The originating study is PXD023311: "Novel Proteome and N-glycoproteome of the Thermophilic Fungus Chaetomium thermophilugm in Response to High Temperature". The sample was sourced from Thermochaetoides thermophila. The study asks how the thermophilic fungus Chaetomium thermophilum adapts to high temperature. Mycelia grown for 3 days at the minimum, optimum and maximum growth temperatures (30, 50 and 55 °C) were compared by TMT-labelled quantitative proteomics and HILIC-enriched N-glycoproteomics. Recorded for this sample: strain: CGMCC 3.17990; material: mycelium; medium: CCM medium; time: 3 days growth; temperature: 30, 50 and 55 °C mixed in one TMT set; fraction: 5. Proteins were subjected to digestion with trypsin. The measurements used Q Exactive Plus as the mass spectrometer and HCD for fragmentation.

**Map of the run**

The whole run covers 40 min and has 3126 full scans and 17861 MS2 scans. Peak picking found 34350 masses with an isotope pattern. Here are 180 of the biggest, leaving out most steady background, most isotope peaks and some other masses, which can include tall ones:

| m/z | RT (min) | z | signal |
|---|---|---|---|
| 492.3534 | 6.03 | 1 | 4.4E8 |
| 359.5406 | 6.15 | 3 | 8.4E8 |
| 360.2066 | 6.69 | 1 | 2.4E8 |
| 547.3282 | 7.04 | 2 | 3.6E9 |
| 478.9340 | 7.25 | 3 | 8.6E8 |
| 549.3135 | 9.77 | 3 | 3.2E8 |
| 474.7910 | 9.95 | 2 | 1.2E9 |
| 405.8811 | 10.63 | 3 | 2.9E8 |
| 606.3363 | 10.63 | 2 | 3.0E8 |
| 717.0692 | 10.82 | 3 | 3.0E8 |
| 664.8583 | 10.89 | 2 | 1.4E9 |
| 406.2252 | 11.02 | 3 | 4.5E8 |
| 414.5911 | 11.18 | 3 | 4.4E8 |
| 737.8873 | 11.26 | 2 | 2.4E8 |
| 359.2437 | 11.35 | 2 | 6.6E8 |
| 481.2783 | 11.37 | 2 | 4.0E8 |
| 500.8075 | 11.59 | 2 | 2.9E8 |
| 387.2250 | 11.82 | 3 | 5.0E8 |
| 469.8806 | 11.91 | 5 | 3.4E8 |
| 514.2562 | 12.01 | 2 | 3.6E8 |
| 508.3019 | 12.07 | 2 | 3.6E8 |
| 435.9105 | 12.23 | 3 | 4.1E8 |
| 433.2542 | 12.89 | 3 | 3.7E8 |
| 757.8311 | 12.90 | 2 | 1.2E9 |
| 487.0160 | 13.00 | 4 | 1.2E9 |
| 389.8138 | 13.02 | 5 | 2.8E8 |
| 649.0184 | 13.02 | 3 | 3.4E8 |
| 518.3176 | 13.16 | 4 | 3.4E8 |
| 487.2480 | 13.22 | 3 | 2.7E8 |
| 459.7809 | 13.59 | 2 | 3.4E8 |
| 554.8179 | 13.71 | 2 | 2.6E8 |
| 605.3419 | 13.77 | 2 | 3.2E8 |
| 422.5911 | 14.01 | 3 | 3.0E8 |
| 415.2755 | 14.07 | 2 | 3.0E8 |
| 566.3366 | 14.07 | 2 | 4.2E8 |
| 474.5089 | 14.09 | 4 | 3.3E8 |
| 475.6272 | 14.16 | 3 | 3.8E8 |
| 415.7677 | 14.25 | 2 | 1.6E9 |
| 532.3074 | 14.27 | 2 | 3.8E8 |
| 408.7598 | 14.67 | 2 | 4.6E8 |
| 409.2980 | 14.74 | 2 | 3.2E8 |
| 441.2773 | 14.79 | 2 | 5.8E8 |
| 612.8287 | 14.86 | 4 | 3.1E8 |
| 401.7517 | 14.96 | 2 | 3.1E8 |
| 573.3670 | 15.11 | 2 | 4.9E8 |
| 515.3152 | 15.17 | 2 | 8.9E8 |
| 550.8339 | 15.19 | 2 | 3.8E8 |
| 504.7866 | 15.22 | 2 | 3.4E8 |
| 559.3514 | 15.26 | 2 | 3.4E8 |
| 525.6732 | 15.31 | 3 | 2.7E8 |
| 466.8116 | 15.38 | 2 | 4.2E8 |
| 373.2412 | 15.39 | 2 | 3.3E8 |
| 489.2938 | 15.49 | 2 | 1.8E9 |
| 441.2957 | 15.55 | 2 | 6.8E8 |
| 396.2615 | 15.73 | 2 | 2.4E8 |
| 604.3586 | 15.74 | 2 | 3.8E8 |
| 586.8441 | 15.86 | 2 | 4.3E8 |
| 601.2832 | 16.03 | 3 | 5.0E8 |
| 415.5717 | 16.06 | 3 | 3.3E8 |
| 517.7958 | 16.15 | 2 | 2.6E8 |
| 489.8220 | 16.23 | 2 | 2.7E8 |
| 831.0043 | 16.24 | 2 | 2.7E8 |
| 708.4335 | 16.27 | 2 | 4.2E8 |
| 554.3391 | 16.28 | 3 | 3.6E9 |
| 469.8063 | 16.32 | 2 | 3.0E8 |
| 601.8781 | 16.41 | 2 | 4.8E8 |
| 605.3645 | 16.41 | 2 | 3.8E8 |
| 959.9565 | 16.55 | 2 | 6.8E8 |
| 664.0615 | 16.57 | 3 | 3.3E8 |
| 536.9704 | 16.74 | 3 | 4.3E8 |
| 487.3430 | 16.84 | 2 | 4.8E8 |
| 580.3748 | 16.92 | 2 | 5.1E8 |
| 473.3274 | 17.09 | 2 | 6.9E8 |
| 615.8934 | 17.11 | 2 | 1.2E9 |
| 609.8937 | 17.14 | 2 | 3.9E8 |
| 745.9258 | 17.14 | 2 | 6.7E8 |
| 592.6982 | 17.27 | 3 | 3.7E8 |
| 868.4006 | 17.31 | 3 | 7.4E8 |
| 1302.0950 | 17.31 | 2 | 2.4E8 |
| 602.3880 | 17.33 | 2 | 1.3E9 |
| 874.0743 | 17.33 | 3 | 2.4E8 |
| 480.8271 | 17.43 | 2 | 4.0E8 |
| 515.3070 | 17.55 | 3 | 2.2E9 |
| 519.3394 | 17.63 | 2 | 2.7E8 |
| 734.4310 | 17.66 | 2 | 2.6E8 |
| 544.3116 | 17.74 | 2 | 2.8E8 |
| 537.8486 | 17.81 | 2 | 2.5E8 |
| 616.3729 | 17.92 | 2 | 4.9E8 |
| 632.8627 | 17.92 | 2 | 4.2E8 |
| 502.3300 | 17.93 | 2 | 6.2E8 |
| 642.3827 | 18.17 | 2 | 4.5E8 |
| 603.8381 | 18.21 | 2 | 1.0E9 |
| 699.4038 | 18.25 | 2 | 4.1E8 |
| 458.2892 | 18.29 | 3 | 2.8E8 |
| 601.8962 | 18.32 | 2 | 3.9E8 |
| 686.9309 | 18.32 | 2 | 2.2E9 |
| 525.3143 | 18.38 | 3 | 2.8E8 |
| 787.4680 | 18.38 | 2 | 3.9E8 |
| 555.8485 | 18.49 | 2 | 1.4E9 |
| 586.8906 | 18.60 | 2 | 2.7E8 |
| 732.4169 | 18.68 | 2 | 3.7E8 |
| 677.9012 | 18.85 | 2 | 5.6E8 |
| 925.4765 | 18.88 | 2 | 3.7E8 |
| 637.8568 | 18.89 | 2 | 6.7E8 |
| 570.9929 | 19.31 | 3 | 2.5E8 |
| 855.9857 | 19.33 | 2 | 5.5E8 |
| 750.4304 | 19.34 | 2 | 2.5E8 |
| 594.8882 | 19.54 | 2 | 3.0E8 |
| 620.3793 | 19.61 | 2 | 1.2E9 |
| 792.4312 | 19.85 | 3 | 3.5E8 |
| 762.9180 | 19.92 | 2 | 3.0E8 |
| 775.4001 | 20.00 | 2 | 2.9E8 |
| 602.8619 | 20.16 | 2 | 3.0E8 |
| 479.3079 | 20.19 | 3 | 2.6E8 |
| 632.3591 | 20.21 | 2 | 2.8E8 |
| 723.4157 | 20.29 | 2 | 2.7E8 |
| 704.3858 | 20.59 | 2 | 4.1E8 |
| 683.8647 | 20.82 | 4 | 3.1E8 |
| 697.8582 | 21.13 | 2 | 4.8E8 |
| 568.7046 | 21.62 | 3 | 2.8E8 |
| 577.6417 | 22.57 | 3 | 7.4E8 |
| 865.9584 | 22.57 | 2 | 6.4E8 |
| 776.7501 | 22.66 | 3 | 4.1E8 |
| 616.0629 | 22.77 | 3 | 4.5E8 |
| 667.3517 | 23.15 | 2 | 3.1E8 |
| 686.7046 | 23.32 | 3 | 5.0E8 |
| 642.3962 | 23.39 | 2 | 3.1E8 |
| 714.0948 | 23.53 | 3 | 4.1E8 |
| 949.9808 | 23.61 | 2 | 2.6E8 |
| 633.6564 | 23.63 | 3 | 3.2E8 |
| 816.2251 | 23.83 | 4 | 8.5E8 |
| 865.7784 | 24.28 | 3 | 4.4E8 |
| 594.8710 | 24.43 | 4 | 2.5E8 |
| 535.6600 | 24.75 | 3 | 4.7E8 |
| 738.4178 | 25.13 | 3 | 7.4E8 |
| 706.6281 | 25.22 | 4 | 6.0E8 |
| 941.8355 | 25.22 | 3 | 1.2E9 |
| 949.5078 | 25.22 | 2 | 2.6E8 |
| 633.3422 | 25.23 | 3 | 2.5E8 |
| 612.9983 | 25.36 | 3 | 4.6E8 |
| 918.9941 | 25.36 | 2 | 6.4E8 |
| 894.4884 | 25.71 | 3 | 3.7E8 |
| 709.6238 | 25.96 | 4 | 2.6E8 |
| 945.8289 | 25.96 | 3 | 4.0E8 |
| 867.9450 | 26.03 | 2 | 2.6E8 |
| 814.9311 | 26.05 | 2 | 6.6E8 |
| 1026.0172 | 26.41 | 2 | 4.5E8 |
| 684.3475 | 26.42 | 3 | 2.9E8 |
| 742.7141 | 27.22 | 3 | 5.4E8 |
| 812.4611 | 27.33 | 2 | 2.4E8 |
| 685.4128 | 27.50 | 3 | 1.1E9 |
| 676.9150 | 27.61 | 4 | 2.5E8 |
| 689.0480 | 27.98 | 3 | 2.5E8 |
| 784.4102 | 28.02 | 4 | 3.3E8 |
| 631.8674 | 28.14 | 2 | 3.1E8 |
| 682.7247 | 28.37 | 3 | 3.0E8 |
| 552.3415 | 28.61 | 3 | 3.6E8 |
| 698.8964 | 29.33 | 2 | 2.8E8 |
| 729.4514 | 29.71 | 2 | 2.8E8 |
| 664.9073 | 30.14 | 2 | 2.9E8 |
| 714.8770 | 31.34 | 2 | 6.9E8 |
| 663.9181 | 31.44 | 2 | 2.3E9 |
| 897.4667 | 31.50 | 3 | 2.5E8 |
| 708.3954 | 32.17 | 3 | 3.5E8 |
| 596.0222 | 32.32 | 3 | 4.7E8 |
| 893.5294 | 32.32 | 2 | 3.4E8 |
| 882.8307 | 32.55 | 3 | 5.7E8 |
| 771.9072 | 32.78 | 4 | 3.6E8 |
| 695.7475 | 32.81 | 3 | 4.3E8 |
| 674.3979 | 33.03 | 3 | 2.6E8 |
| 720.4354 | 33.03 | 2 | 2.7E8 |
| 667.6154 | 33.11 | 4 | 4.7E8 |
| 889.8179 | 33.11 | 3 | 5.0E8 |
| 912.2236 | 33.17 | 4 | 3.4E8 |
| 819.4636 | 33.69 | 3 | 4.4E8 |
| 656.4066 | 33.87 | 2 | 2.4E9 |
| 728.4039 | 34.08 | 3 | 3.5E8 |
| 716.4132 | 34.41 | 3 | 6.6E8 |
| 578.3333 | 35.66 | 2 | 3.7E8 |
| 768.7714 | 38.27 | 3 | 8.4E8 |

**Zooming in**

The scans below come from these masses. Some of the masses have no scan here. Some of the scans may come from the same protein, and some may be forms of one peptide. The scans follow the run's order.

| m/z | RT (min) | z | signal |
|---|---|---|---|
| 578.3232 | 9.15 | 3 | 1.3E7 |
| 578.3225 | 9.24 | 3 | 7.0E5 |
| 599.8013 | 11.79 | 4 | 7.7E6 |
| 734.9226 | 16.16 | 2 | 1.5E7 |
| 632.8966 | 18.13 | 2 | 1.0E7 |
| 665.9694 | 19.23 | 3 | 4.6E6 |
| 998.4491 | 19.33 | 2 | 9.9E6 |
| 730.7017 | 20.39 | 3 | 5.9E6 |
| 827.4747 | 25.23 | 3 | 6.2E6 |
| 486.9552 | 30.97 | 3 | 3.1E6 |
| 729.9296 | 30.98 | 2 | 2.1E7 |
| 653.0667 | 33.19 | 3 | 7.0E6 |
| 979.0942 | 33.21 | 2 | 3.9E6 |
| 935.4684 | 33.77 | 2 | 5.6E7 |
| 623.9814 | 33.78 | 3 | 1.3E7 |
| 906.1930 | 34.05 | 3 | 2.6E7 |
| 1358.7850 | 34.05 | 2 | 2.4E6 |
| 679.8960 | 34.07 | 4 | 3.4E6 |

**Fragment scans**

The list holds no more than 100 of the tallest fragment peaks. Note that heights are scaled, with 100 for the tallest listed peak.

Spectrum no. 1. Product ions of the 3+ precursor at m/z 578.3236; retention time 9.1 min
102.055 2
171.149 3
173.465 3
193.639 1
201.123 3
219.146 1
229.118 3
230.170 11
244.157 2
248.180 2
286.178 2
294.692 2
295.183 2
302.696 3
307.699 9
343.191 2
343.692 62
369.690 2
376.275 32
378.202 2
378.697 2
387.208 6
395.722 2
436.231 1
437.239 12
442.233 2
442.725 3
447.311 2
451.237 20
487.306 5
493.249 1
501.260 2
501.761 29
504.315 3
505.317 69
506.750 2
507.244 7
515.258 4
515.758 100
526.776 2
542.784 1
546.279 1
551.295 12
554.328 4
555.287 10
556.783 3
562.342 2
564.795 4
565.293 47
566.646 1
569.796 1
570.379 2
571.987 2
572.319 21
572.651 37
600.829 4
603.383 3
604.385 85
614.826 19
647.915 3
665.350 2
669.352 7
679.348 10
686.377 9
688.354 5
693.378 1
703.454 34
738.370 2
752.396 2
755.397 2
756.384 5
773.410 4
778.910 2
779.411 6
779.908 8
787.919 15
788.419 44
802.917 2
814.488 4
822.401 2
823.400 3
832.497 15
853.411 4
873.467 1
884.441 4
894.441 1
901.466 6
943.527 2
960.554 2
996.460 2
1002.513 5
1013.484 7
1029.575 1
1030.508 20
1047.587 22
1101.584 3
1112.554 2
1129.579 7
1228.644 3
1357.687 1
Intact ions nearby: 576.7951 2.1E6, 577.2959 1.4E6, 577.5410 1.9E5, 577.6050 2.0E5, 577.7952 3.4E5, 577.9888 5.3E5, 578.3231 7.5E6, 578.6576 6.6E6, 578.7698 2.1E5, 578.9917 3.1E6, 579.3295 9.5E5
Shortlist:
* [TMT6plex]-RGQDSQEVVEK[TMT6plex] [99%]
Source protein: Adenylyltransferase and sulfurtransferase uba4 (uba4, G0SC54, Chaetomium thermophilum)
Peak assignments:
515.758  b7^2
604.385  y3
505.317  y2
343.692  b4^2
565.293  b8^2
572.651  parent-NH3^3
703.454  y4
376.275  y1
1047.587  y7
572.319  parent-H2O^3
451.237  b6^2
1030.508  b7
614.826  b9^2
832.497  y5
230.170  cleaved tag
679.348  b10^2
686.377  b4
1129.579  b8
507.244  b7-NH3^2
1013.484  b7-NH3
669.352  b4-NH3
901.466  b6
387.208  b5^2
1002.513  a7
487.306  y2-H2O
756.384  b5-NH3
884.441  b6-NH3
773.410  b5
554.328  b3-NH3
814.488  y5-H2O
201.123  int EV-CO
302.696  y3^2
1228.644  b9
442.725  b6-NH3^2
1101.584  a8
229.118  int EV
556.783  b8-NH3^2
665.350  y10-H2O^2
960.554  y6
506.750  b7-H2O^2
442.233  b6-H2O^2
378.202  b5-H2O^2
1112.554  b8-NH3
244.157  y2-H2O^2
755.397  b5-H2O
378.697  b5-NH3^2
102.055  E immonium
286.178  b3^2
943.527  y6-NH3
873.467  a6
1357.687  b10
193.639  b1^2
1029.575  y7-H2O

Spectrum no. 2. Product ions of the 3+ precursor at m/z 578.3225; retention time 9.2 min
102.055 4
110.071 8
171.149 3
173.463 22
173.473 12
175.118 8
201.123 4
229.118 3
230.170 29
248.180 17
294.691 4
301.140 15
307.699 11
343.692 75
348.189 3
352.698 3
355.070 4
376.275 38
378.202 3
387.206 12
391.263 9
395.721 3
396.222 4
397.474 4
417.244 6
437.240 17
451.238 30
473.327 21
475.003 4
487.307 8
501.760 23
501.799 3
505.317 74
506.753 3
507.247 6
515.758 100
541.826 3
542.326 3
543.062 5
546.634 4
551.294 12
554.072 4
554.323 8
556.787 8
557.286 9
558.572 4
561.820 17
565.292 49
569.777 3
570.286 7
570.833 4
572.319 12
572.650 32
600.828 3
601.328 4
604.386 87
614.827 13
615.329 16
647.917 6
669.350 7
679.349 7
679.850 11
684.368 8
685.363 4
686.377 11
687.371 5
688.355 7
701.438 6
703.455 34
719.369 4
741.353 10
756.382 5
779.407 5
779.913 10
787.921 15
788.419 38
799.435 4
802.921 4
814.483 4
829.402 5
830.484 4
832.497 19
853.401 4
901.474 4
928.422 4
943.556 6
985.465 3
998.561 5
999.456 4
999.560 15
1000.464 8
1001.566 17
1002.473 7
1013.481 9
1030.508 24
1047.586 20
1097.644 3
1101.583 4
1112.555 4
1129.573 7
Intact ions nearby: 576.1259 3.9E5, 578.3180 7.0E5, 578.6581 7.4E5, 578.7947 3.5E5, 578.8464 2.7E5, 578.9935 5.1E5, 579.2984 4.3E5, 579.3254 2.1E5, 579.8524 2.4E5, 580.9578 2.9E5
Same precursor as scan 1 and at about the same time. The peaks in common include that scan's b9^2, b10^2, y1, y2, y3, y4, y5 and y7.
Shortlist:
* [TMT6plex]-RGQDSQEVVEK[TMT6plex] [99%]
Source protein: Adenylyltransferase and sulfurtransferase uba4 (uba4, G0SC54, Chaetomium thermophilum)
Peak assignments:
515.758  b7^2
604.386  y3
343.692  b4^2
505.317  y2
565.292  b8^2
376.275  y1
703.455  y4
572.650  parent-NH3^3
451.238  b6^2
230.170  cleaved tag
1030.508  b7
1047.586  y7
832.497  y5
615.329  b9^2 iso1
614.827  b9^2
387.206  b5^2
572.319  parent-H2O^3
679.850  b10^2 iso1
686.377  b4
1013.481  b7-NH3
554.323  b3-NH3
487.307  y2-H2O
1129.573  b8
679.349  b10^2
669.350  b4-NH3
507.247  b7-NH3^2
756.382  b5-NH3
1101.583  a8
1112.555  b8-NH3
102.055  E immonium
901.474  b6
201.123  int EV-CO
814.483  y5-H2O
229.118  int EV
378.202  b5-H2O^2
506.753  b7-H2O^2

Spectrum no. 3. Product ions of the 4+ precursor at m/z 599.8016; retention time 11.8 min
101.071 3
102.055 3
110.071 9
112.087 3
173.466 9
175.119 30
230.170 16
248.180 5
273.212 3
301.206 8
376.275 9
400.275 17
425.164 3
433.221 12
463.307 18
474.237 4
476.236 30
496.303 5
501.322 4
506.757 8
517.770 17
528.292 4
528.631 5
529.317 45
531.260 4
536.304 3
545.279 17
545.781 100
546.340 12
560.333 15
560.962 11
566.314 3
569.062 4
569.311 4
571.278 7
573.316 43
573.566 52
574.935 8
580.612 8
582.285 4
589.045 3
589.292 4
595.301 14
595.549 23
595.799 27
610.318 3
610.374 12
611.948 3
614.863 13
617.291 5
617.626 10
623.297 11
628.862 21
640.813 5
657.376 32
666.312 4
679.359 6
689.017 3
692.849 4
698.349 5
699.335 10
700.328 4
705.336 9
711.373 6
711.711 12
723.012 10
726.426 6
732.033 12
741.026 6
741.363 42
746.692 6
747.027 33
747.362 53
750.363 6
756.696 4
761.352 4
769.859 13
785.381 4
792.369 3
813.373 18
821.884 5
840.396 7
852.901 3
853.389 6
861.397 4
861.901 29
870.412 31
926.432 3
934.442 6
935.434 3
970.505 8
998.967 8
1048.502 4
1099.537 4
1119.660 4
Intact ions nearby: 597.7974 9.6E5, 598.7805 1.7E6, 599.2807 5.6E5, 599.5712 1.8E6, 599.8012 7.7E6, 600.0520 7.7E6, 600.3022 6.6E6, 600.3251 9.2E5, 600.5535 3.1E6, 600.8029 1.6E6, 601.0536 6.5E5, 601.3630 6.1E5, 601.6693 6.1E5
Shortlist: unknown

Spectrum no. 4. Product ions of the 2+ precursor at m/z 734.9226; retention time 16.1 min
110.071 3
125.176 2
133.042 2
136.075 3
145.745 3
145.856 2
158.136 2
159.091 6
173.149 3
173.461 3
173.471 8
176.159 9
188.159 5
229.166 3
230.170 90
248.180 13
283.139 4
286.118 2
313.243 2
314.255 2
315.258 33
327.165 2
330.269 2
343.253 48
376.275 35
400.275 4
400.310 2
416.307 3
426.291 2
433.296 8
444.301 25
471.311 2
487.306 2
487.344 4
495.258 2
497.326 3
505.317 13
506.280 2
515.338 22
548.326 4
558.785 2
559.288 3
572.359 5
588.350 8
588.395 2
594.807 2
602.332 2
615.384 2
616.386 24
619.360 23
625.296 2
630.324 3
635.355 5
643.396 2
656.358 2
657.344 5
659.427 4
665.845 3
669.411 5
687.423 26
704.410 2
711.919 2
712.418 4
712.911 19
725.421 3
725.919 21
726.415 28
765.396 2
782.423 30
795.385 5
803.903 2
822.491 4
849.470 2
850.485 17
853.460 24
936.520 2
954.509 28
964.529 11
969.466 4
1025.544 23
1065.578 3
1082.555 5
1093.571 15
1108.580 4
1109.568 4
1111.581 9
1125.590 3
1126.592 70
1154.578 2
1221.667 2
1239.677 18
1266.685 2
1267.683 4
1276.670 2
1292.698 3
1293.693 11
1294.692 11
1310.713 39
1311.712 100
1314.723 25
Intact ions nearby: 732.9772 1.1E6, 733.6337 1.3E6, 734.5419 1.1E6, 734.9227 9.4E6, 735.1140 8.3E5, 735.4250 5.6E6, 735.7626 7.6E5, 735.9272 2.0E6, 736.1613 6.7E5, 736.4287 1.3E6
Shortlist:
* [TMT6plex]-ITATAYNEK[TMT6plex] [99%]
Source protein: Adenylyltransferase and sulfurtransferase uba4 (uba4, G0SC54, Chaetomium thermophilum)
Peak assignments:
230.170  cleaved tag
1126.592  y8
343.253  b1
376.275  y1
315.258  a1
782.423  y4
954.509  y6
726.415  parent-NH3^2
687.423  b5
444.301  b2
853.460  y5
616.386  b4
619.360  y3
1025.544  y7
515.338  b3
725.919  parent-H2O^2
850.485  b6
1093.571  b8
505.317  y2
964.529  b7
669.411  b5-H2O
1108.580  y8-H2O
1109.568  y8-NH3
487.344  a3
659.427  a5
822.491  a6
1065.578  a8
416.307  a2
136.075  Y immonium
497.326  b3-H2O
602.332  y3-NH3
765.396  y4-NH3
487.306  y2-H2O
588.395  a4
426.291  b2-H2O

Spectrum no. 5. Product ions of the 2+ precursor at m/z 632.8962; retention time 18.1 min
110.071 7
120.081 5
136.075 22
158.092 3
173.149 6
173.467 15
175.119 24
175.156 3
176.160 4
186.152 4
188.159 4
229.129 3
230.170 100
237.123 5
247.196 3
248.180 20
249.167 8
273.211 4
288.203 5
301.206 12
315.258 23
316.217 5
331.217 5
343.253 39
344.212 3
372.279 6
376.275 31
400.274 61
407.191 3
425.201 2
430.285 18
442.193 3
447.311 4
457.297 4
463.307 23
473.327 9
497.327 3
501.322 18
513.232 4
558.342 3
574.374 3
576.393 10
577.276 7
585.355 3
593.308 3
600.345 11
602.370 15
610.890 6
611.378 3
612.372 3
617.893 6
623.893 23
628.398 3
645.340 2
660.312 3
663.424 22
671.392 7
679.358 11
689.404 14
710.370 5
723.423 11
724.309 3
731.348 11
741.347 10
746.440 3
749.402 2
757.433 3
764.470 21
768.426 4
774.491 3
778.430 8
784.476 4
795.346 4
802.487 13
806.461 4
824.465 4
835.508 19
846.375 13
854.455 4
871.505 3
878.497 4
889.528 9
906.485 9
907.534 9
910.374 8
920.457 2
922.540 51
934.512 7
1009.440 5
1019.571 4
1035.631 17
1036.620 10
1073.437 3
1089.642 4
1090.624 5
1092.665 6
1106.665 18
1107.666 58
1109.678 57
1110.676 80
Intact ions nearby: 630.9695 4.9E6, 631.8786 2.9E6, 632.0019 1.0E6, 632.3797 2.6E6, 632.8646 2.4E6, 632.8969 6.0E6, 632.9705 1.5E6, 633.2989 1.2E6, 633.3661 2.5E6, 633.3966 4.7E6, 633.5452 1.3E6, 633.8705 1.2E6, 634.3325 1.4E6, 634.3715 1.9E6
Shortlist:
* [TMT6plex]-LSATSLSK[TMT6plex] [99%]
Source protein: Phosphoprotein phosphatase-like protein (CTHT_0035490, G0S6T1, Chaetomium thermophilum)
Peak assignments:
230.170  cleaved tag
922.540  y7
343.253  b1
376.275  y1
463.307  y2
623.893  parent-H2O^2
315.258  a1
663.424  y4
764.470  y5
835.508  y6
501.322  b3
430.285  b2
602.370  b4
689.404  b5
802.487  b6
576.393  y3
473.327  a3
671.392  b5-H2O
784.476  b6-H2O
774.491  a6
574.374  a4
871.505  b7-H2O
Probable co-eluting peptide: [TMT6plex]-TGGSFVQIAR/2 at m/z 632.86, with y1 175.119, b5 679.358, b6 778.430, b7 906.485, y9 934.512, b8 1019.571

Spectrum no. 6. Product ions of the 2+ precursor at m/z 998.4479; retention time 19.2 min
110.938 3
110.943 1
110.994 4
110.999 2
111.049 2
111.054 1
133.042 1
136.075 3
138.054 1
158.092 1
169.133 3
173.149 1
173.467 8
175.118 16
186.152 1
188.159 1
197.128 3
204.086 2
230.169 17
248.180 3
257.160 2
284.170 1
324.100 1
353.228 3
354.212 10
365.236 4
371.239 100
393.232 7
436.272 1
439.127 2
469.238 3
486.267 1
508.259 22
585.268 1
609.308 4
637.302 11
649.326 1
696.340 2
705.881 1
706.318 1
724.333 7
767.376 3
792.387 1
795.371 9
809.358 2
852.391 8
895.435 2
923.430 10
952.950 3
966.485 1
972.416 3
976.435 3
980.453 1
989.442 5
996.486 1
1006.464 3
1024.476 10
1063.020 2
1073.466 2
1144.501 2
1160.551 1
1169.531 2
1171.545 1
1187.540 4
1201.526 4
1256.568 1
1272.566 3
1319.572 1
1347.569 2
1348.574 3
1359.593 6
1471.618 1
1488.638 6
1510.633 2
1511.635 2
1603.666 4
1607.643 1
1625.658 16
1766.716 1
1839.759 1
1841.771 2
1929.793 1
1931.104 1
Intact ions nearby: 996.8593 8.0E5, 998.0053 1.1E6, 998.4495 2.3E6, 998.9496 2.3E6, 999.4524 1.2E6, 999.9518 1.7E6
Shortlist:
* [TMT6plex]-YDESAGATYC[Carbamidomethyl]YDPVR [99%]
Source protein: chitinase (CTHT_0018850, G0S2X6, Chaetomium thermophilum)
Peak assignments:
371.239  y3
508.259  b2
230.169  cleaved tag
175.118  y1
1625.658  b12
637.302  b3
354.212  y3-NH3
923.430  b7
1024.476  b8
795.371  b5
852.391  b6
724.333  b4
393.232  b1
1488.638  y13
1359.593  y12
989.442  parent-H2O^2
1187.540  b9
1201.526  y10
1603.666  y14
365.236  a1
609.308  a3
353.228  y3-H2O
1006.464  b8-H2O
197.128  int PV
767.376  a5
1272.566  y11
169.133  int PV-CO
1348.574  b10 iso1
136.075  Y immonium
469.238  y4-NH3
972.416  y7
439.127  int C[Carbamidomethyl]YD
895.435  a7
1347.569  b10
257.160  y2-NH3
1169.531  b9-H2O
1144.501  y9
809.358  y6
1073.466  y8
696.340  a4
1511.635  b11 iso1
1510.633  b11
649.326  y5
1607.643  b12-H2O
158.092  y1-NH3
133.042  C(cam) immonium
1471.618  y13-NH3
486.267  y4
324.100  int YC[Carbamidomethyl]
1319.572  a10
996.486  a8
706.318  b4-H2O

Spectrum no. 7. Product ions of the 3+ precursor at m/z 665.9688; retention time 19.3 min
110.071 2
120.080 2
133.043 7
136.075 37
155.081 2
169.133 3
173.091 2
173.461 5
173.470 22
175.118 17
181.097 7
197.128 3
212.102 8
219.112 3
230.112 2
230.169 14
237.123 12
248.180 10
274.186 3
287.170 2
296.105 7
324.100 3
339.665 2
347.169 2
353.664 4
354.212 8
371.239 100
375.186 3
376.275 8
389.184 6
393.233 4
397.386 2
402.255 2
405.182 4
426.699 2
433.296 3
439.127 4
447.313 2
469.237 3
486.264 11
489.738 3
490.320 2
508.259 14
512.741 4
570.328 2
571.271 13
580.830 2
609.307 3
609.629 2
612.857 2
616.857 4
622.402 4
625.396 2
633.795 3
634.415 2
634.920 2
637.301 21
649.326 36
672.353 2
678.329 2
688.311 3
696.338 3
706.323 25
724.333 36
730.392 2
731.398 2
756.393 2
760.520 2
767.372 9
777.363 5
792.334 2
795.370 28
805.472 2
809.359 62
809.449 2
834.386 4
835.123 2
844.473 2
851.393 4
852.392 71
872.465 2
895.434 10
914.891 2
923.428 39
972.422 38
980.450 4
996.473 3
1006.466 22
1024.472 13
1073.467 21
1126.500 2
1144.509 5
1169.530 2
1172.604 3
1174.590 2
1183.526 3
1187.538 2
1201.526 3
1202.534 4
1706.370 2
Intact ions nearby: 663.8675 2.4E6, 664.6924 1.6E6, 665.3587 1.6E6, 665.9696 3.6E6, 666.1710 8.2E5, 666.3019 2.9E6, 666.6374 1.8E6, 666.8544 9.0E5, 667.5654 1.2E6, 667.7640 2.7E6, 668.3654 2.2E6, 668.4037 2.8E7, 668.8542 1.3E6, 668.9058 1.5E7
Same neutral mass as scan 6, in a different charge state and at about the same time. Recurring here: scan 6's y3, y4, y5, y6, y7, y8, y9 and y10.
Shortlist:
* [TMT6plex]-YDESAGATYC[Carbamidomethyl]YDPVR [99%]
Source protein: chitinase (CTHT_0018850, G0S2X6, Chaetomium thermophilum)
Peak assignments:
371.239  y3
852.392  b6
809.359  y6
923.428  b7
972.422  y7
136.075  Y immonium
649.326  y5
724.333  b4
795.370  b5
706.323  b4-H2O
1006.466  b8-H2O
637.301  b3
1073.467  y8
175.118  y1
508.259  b2
230.169  cleaved tag
1024.472  b8
486.264  y4
895.434  a7
767.372  a5
354.212  y3-NH3
212.102  int GAT-H2O
133.043  C(cam) immonium
296.105  int YC[Carbamidomethyl]-CO
777.363  b5-H2O
1144.509  y9
1202.534  y10 iso1
834.386  b6-H2O
405.182  y6^2
439.127  int C[Carbamidomethyl]YD
393.233  b1
696.338  a4
1201.526  y10
324.100  int YC[Carbamidomethyl]
197.128  int PV
1183.526  y10-H2O
169.133  int PV-CO
609.307  a3
996.473  a8
274.186  y2
469.237  y4-NH3
792.334  y6-NH3
1187.538  b9
1126.500  y9-H2O
155.081  int AT-H2O
230.112  int GAT
173.091  int AT
1169.530  b9-H2O

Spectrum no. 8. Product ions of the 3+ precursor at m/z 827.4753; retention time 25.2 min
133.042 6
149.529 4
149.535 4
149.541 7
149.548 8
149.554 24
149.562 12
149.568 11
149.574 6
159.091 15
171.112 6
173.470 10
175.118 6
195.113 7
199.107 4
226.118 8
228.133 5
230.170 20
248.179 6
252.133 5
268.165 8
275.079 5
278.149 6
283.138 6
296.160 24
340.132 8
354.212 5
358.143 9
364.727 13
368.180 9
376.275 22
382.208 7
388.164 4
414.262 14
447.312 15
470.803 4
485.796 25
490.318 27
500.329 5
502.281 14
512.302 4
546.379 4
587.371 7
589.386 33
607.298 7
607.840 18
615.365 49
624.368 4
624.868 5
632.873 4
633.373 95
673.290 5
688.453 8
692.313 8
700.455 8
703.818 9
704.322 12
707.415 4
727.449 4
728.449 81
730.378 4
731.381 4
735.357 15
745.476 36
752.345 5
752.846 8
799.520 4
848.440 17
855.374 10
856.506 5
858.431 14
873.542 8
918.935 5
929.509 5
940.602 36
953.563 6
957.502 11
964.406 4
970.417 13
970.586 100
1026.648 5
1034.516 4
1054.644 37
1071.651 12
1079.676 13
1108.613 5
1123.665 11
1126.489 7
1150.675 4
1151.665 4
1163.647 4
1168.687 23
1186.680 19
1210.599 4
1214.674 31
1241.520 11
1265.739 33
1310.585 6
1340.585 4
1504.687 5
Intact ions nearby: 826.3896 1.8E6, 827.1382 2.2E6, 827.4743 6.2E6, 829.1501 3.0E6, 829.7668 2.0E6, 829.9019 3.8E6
Shortlist:
* [TMT6plex]-SGQLIVLNC[Carbamidomethyl]PPTPQGVVNK[TMT6plex] as its M+1 isotope [99%]
Source protein: Adenylyltransferase and sulfurtransferase uba4 (uba4, G0SC54, Chaetomium thermophilum)
Peak assignments:
970.586  y7
633.373  y10^2
728.449  b5
615.365  b4
1054.644  b8
940.602  b7
745.476  y5
1265.739  y10
589.386  y3
1214.674  b9
490.318  y2
485.796  y7^2
296.160  int PPT
1168.687  y9
376.275  y1
230.170  cleaved tag
1186.680  a9
502.281  b3
364.727  y5-NH3^2
873.542  y6
226.118  int PQ
688.453  y4
700.455  a5
382.208  int PQGV
587.371  a4
195.113  int PP
171.112  int PT-CO
278.149  int PPT-H2O
953.563  y7-NH3
133.042  C(cam) immonium
283.138  int PQG
228.133  int LN
856.506  y6-NH3
624.868  y10-H2O^2 iso1
1026.648  a8
275.079  int NC[Carbamidomethyl]
199.107  int PT
1150.675  y9-H2O
388.164  int LNC[Carbamidomethyl]
624.368  y10-H2O^2
1151.665  y9-NH3

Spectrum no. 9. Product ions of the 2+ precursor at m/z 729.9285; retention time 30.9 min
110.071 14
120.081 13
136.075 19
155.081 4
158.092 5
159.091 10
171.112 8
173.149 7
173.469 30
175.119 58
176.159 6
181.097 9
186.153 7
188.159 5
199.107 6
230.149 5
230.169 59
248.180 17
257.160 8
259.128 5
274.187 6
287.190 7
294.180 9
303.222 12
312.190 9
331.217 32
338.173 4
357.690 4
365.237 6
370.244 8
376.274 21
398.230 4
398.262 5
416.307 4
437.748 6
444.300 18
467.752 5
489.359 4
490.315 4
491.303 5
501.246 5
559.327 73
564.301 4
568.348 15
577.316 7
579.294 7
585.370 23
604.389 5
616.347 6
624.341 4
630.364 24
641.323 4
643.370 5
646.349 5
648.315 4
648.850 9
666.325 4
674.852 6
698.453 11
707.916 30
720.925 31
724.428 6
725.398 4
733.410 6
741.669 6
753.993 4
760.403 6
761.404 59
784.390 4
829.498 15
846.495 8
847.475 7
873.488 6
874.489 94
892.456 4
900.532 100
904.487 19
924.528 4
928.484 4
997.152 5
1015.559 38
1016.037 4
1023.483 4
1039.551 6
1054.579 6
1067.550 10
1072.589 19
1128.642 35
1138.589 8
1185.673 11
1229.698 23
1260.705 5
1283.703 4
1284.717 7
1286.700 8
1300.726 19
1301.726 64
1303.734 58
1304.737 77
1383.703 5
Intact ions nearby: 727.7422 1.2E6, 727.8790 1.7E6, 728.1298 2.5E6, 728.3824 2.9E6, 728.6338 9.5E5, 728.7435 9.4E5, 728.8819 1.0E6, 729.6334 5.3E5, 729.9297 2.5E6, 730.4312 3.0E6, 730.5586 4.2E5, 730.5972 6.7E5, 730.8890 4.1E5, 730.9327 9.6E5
Shortlist:
* [TMT6plex]-TLDAMLPTLVR [99%]
Source protein: Phosphoprotein phosphatase-like protein (CTHT_0035490, G0S6T1, Chaetomium thermophilum)
Peak assignments:
900.532  y8
874.489  b6
559.327  b3
761.404  b5
230.169  cleaved tag
175.119  y1
1015.559  y9
1128.642  y10
331.217  b1
720.925  parent-H2O^2
630.364  b4
585.370  y5
1072.589  b8
444.300  b2
829.498  y7
568.348  y5-NH3
303.222  a1
1185.673  b9
698.453  y6
181.097  int PT-H2O
294.180  int LPT-H2O
312.190  int LPT
171.112  int PT-CO
257.160  y2-NH3
846.495  a6
370.244  y3-NH3
199.107  int PT
274.187  y2
733.410  a5
1054.579  b8-H2O
158.092  y1-NH3
416.307  a2

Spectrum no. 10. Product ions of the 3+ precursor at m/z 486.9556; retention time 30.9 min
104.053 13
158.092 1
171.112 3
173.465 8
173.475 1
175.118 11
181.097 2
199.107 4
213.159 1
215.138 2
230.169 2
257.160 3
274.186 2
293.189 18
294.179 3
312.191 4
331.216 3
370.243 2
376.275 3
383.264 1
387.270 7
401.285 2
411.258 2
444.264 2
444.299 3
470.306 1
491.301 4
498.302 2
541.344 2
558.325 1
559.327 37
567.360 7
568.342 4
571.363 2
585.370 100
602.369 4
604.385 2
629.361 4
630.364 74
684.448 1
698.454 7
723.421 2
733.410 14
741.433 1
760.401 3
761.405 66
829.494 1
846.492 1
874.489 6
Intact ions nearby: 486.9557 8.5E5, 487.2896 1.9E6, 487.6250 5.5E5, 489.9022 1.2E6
The same neutral mass as scan 9, in a different charge state and at about the same time. Recurring here: scan 9's b4, b5, b6, y1, y2, y5, y6 and y7.
Shortlist:
* [TMT6plex]-TLDAMLPTLVR [99%]
Source protein: Phosphoprotein phosphatase-like protein (CTHT_0035490, G0S6T1, Chaetomium thermophilum)
Peak assignments:
585.370  y5
630.364  b4
761.405  b5
559.327  b3
293.189  y5^2
733.410  a5
104.053  M immonium
175.118  y1
567.360  y5-H2O
387.270  y3
698.454  y6
874.489  b6
568.342  y5-NH3
312.191  int LPT
199.107  int PT
602.369  a4
294.179  int LPT-H2O
444.299  b2
171.112  int PT-CO
331.216  b1
257.160  y2-NH3
181.097  int PT-H2O
274.186  y2
230.169  cleaved tag
370.243  y3-NH3
215.138  int TL
411.258  int PTLV
846.492  a6
158.092  y1-NH3
470.306  y4-H2O
213.159  int LV
829.494  y7

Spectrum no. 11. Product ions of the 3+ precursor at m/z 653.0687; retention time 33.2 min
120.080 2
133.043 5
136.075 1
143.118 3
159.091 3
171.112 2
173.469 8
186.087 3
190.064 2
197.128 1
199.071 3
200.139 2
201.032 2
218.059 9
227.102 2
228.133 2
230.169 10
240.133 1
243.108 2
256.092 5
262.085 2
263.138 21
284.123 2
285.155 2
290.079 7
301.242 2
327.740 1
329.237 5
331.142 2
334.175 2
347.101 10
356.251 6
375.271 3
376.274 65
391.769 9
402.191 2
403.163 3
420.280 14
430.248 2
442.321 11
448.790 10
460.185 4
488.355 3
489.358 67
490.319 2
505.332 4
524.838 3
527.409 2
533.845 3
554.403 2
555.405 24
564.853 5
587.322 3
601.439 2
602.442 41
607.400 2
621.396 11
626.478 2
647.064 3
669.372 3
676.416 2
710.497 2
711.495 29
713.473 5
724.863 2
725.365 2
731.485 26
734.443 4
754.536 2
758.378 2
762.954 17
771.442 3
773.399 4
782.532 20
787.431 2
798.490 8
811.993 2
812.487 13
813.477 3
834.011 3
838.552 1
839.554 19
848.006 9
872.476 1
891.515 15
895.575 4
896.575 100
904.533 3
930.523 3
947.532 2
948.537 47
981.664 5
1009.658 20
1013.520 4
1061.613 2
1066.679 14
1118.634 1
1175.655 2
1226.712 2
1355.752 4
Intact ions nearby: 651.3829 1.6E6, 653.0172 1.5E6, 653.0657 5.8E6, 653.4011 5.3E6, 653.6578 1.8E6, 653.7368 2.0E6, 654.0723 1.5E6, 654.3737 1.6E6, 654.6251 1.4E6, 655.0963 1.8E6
Shortlist:
* [TMT6plex]-VLLVGAGGIGC[Carbamidomethyl]ELLK[TMT6plex] [98%]
Source protein: Ubiquitin-activating enzyme-like protein (CTHT_0001750, G0RZ54, Chaetomium thermophilum)
Peak assignments:
896.575  b8
489.358  y2
376.274  y1
948.537  y6
602.442  y3
711.495  b5
731.485  y4
555.405  b3
1009.658  b9
782.532  b6
839.554  b7
891.515  y5
1066.679  b10
442.321  b2
347.101  int GC[Carbamidomethyl]E
230.169  cleaved tag
218.059  int GC[Carbamidomethyl]
290.079  int C[Carbamidomethyl]E
329.237  b1
981.664  a9
713.473  y4-H2O
133.043  C(cam) immonium
1355.752  b12
460.185  int IGC[Carbamidomethyl]E
647.064  parent-H2O^3
143.118  int GI-CO
403.163  int C[Carbamidomethyl]EL
186.087  int GAG
930.523  y6-H2O
243.108  int GAGG
754.536  a6
285.155  int VGAG
527.409  a3
262.085  int C[Carbamidomethyl]E-CO
190.064  int GC[Carbamidomethyl]-CO
1226.712  b11
301.242  a1
1175.655  y9
1061.613  y7
171.112  int GI
228.133  int VGA
331.142  int IGC[Carbamidomethyl]
1118.634  y8
Probable co-eluting peptide: [TMT6plex]-DLEWVAPELEELQR/3 at m/z 652.68, with b3 587.322, b4 773.399, y6 787.431, y8 1013.520

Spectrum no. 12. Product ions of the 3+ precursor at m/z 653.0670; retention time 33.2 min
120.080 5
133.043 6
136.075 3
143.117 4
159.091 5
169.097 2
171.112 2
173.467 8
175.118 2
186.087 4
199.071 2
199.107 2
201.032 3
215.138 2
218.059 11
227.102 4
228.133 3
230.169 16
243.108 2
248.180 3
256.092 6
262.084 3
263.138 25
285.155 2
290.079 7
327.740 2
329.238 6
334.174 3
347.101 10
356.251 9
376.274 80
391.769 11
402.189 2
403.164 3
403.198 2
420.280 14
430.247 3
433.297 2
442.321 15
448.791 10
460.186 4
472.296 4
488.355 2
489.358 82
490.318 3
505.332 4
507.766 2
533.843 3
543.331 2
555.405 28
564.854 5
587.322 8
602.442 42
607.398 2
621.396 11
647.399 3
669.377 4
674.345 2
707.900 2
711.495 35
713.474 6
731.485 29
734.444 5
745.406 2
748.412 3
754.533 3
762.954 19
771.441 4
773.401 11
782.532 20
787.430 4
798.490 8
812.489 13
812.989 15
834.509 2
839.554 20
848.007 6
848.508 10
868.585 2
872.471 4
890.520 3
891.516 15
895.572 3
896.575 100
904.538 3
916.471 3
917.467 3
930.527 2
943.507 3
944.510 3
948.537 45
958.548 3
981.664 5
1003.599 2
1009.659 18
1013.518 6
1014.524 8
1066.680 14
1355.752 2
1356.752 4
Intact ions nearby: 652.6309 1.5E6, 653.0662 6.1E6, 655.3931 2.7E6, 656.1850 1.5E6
The same precursor as scan 11 and at about the same time. Shared peaks include that scan's b10, b12, y1, y2, y3, y4, y5 and y6.
Shortlist:
* [TMT6plex]-VLLVGAGGIGC[Carbamidomethyl]ELLK[TMT6plex] [98%]
Source protein: Ubiquitin-activating enzyme-like protein (CTHT_0001750, G0RZ54, Chaetomium thermophilum)
Peak assignments:
896.575  b8
489.358  y2
376.274  y1
948.537  y6
602.442  y3
711.495  b5
731.485  y4
555.405  b3
782.532  b6
839.554  b7
1009.659  b9
230.169  cleaved tag
442.321  b2
891.516  y5
1066.680  b10
218.059  int GC[Carbamidomethyl]
347.101  int GC[Carbamidomethyl]E
290.079  int C[Carbamidomethyl]E
329.238  b1
133.043  C(cam) immonium
713.474  y4-H2O
981.664  a9
1356.752  b12 iso1
186.087  int GAG
143.117  int GI-CO
460.186  int IGC[Carbamidomethyl]E
403.164  int C[Carbamidomethyl]EL
754.533  a6
228.133  int VGA
647.399  parent-NH3^3
262.084  int C[Carbamidomethyl]E-CO
243.108  int GAGG
868.585  a8
930.527  y6-H2O
171.112  int GI
1355.752  b12
285.155  int VGAG
Probable co-eluting peptide: [TMT6plex]-DLEWVAPELEELQR/3 at m/z 652.68, with y1 175.118, b3 587.322, y5 674.345, b4 773.401, y6 787.430, b5 872.471, y7 916.471, b6 943.507, y8 1013.518

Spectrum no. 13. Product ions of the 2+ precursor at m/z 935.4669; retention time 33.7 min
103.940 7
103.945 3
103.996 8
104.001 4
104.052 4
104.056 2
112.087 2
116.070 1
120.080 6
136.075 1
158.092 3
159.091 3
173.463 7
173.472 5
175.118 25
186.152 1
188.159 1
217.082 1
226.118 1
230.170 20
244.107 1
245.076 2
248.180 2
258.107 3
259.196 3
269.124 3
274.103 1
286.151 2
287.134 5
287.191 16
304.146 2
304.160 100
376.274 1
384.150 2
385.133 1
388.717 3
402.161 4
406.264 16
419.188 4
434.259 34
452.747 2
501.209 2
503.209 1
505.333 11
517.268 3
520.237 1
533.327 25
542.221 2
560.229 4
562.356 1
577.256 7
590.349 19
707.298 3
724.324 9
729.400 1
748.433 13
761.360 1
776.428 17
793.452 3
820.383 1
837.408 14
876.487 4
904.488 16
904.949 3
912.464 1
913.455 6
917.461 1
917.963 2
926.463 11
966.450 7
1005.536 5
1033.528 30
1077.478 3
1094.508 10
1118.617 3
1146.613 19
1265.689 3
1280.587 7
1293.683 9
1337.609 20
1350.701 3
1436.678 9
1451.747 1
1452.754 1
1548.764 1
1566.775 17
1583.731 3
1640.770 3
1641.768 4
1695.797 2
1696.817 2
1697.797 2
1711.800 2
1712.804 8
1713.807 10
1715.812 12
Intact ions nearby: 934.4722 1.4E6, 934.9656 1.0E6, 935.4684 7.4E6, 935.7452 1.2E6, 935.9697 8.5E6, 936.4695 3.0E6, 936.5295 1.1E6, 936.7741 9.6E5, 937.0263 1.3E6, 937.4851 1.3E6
Shortlist:
* [TMT6plex]-GFVGWQELFGTDER [99%]
Source protein: Phosphoprotein phosphatase-like protein (CTHT_0035490, G0S6T1, Chaetomium thermophilum)
Peak assignments:
304.160  y2
434.259  b2
1033.528  b7
533.327  b3
175.118  y1
1337.609  y11
230.170  cleaved tag
1146.613  b8
590.349  b4
1566.775  b12
776.428  b5
406.264  a2
287.191  b1
904.488  b6
837.408  y7
748.433  a5
505.333  a3
926.463  parent-H2O^2
1094.508  y9
724.324  y6
1436.678  y12
1293.683  b9
1280.587  y10
577.256  y5
966.450  y8
120.080  F immonium
1005.536  a7
287.134  y2-NH3
402.161  y3-NH3
560.229  y5-NH3
419.188  y3
876.487  a6
159.091  W immonium
1118.617  a8
1350.701  b10
707.298  y6-NH3
158.092  y1-NH3
258.107  int QE
1583.731  y13
1077.478  y9-NH3
1265.689  a9
259.196  a1
286.151  y2-H2O
245.076  int DE
112.087  R-NH3 immonium
501.209  int GWQE
820.383  y7-NH3
217.082  int TD
1452.754  b11 iso1
520.237  y4
1451.747  b11
274.103  int GTD
1548.764  b12-H2O
244.107  int GW
503.209  y4-NH3
562.356  a4

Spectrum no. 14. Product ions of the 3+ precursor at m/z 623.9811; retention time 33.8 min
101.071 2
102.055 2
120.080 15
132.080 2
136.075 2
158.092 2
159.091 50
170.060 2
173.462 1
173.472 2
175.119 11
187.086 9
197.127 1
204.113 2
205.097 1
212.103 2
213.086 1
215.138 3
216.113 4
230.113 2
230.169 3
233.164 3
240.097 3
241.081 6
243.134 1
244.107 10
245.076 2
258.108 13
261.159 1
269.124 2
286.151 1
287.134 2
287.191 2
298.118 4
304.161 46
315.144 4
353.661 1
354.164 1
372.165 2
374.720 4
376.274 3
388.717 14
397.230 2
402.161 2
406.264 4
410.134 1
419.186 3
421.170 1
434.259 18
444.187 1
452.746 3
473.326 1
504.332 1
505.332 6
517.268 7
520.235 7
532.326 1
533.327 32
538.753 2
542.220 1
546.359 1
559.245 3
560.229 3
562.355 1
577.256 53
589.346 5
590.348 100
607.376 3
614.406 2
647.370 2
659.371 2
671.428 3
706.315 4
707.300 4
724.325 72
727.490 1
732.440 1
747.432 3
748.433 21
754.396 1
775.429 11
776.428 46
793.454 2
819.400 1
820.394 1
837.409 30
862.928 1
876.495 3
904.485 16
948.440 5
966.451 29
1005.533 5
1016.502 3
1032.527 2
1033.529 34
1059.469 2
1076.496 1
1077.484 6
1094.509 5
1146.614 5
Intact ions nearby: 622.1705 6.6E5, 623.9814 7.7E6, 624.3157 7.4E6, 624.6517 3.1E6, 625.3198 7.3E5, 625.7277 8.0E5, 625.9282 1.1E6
Same neutral mass as scan 13, in a different charge state and at about the same time. Recurring here: scan 13's y2, y3, y4, y5, y6, y7, y8 and y9.
Shortlist:
* [TMT6plex]-GFVGWQELFGTDER [99%]
Source protein: Phosphoprotein phosphatase-like protein (CTHT_0035490, G0S6T1, Chaetomium thermophilum)
Peak assignments:
590.348  b4
724.325  y6
577.256  y5
159.091  W immonium
304.161  y2
776.428  b5
1033.529  b7
533.327  b3
837.409  y7
966.451  y8
748.433  a5
434.259  b2
904.485  b6
120.080  F immonium
258.108  int QE
175.119  y1
244.107  int GW
520.235  y4
505.332  a3
1077.484  y9-NH3
948.440  y8-H2O
1005.533  a7
1094.509  y9
1146.614  b8
216.113  int GW-CO
315.144  int WQ
406.264  a2
707.300  y6-NH3
706.315  y6-H2O
559.245  y5-H2O
240.097  int QE-H2O
560.229  y5-NH3
215.138  int EL-CO
419.186  y3
233.164  int LF-CO
876.495  a6
230.169  cleaved tag
1016.502  b7-NH3
287.191  b1
402.161  y3-NH3
372.165  int GWQ
101.071  Q immonium
287.134  y2-NH3
230.113  int QE-CO
102.055  E immonium
538.753  y9-H2O^2
158.092  y1-NH3
245.076  int DE
562.355  a4
286.151  y2-H2O
243.134  int EL
205.097  int FG
353.661  y6-H2O^2
444.187  int WQE
819.400  y7-H2O
1076.496  y9-H2O
421.170  int FGTD
261.159  int LF

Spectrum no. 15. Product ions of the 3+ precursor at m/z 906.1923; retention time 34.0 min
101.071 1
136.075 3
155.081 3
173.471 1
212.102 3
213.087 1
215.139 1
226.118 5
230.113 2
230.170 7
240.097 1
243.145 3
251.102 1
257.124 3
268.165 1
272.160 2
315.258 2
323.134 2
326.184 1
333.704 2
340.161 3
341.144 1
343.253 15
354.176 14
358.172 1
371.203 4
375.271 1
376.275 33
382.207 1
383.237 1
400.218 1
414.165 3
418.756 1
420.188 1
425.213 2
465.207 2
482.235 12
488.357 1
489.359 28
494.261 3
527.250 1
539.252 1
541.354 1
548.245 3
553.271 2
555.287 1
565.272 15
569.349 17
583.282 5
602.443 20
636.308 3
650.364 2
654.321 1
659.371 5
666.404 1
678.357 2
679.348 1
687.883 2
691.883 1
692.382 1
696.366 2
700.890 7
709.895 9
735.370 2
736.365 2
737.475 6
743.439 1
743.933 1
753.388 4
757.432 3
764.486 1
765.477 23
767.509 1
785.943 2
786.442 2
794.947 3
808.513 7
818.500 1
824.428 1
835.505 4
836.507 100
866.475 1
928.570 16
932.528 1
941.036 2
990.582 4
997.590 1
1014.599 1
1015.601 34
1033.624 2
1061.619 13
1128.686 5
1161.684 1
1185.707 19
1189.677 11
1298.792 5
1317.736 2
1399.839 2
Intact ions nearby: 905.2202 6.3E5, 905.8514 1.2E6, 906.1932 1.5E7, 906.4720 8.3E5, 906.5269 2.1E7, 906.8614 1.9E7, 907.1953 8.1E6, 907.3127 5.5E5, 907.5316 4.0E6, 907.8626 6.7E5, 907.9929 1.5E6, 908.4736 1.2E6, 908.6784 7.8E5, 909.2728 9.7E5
Shortlist:
* [TMT6plex]-LPEPVAPGAQQTLGISYYLLK[TMT6plex] [99%]
Source protein: Dolichyl-diphosphooligosaccharide--protein glycosyltransferase subunit 1 (CTHT_0057180, G0SCG8, Chaetomium thermophilum)
Peak assignments:
836.507  b6
1015.601  y6
376.275  y1
489.359  y2
765.477  b5
602.443  y3
1185.707  y8
569.349  b3
928.570  y5
343.253  b1
354.176  int PGAQ
1061.619  b9
482.235  int PGAQQ
1189.677  b10
808.513  a6
230.170  cleaved tag
737.475  a5
226.118  int APG
1128.686  y7
1298.792  y9
583.282  int PGAQQT
990.582  b8
212.102  int QT-H2O
136.075  Y immonium
340.161  int QQT-H2O
257.124  int QQ
414.165  int SYY
155.081  int PG
494.261  int PEPVA
315.258  a1
1317.736  b11
1033.624  a9
1399.839  y10
230.113  int QT
941.036  y15^2
272.160  int TLG
818.500  b6-H2O
268.165  int PVA
358.172  int QQT
101.071  Q immonium
666.404  b4
400.218  int QTLG
251.102  int SY
215.139  int TL
527.250  int ISYY
541.354  a3
1161.684  a10
932.528  y15-NH3^2
997.590  y6-H2O

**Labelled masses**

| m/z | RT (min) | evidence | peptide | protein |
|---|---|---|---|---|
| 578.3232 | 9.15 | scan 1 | [TMT6plex]-RGQDSQEVVEK[TMT6plex] | uba4 |
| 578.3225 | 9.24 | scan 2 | [TMT6plex]-RGQDSQEVVEK[TMT6plex] | uba4 |
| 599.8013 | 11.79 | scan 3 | unassigned | - |
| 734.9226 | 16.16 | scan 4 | [TMT6plex]-ITATAYNEK[TMT6plex] | uba4 |
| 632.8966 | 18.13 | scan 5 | [TMT6plex]-LSATSLSK[TMT6plex] | Phosphoprotein phosphatase-like protein (G0S6T1) |
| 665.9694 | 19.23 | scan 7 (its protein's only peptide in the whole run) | [TMT6plex]-YDESAGATYC[Carbamidomethyl]YDPVR | chitinase (G0S2X6) (rests on one peptide) |
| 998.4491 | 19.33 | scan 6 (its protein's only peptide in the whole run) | [TMT6plex]-YDESAGATYC[Carbamidomethyl]YDPVR | chitinase (G0S2X6) (rests on one peptide) |
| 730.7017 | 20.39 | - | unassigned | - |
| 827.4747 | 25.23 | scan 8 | [TMT6plex]-SGQLIVLNC[Carbamidomethyl]PPTPQGVVNK[TMT6plex] as its M+1 isotope | uba4 |
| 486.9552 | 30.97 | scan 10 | [TMT6plex]-TLDAMLPTLVR | Phosphoprotein phosphatase-like protein (G0S6T1) |
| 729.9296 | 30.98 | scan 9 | [TMT6plex]-TLDAMLPTLVR | Phosphoprotein phosphatase-like protein (G0S6T1) |
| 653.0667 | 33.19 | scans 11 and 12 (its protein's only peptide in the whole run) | [TMT6plex]-VLLVGAGGIGC[Carbamidomethyl]ELLK[TMT6plex] | Ubiquitin-activating enzyme-like protein (G0RZ54) (rests on one peptide) |
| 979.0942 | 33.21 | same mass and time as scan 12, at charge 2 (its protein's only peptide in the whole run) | [TMT6plex]-VLLVGAGGIGC[Carbamidomethyl]ELLK[TMT6plex] | Ubiquitin-activating enzyme-like protein (G0RZ54) (rests on one peptide) |
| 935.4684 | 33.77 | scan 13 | [TMT6plex]-GFVGWQELFGTDER | Phosphoprotein phosphatase-like protein (G0S6T1) |
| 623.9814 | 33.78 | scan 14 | [TMT6plex]-GFVGWQELFGTDER | Phosphoprotein phosphatase-like protein (G0S6T1) |
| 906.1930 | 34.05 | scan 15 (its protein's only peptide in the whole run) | [TMT6plex]-LPEPVAPGAQQTLGISYYLLK[TMT6plex] | Dolichyl-diphosphooligosaccharide--protein glycosyltransferase subunit 1 (G0SCG8) (rests on one peptide) |
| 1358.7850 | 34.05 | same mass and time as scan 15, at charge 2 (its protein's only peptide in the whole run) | [TMT6plex]-LPEPVAPGAQQTLGISYYLLK[TMT6plex] | Dolichyl-diphosphooligosaccharide--protein glycosyltransferase subunit 1 (G0SCG8) (rests on one peptide) |
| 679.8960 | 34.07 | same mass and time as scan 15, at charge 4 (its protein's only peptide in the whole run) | [TMT6plex]-LPEPVAPGAQQTLGISYYLLK[TMT6plex] | Dolichyl-diphosphooligosaccharide--protein glycosyltransferase subunit 1 (G0SCG8) (rests on one peptide) |

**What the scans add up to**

- Scans 1, 2, 4 and 8: 3 peptides of Adenylyltransferase and sulfurtransferase uba4 (uba4, G0SC54, Chaetomium thermophilum). These scans cover residues 162-180, 320-328 and 399-409 of its 444 residues.
- Scans 5, 9, 10, 13 and 14: 3 peptides of Phosphoprotein phosphatase-like protein (CTHT_0035490, G0S6T1, Chaetomium thermophilum). These scans cover residues 10-17, 60-70 and 132-145 of its 161 residues.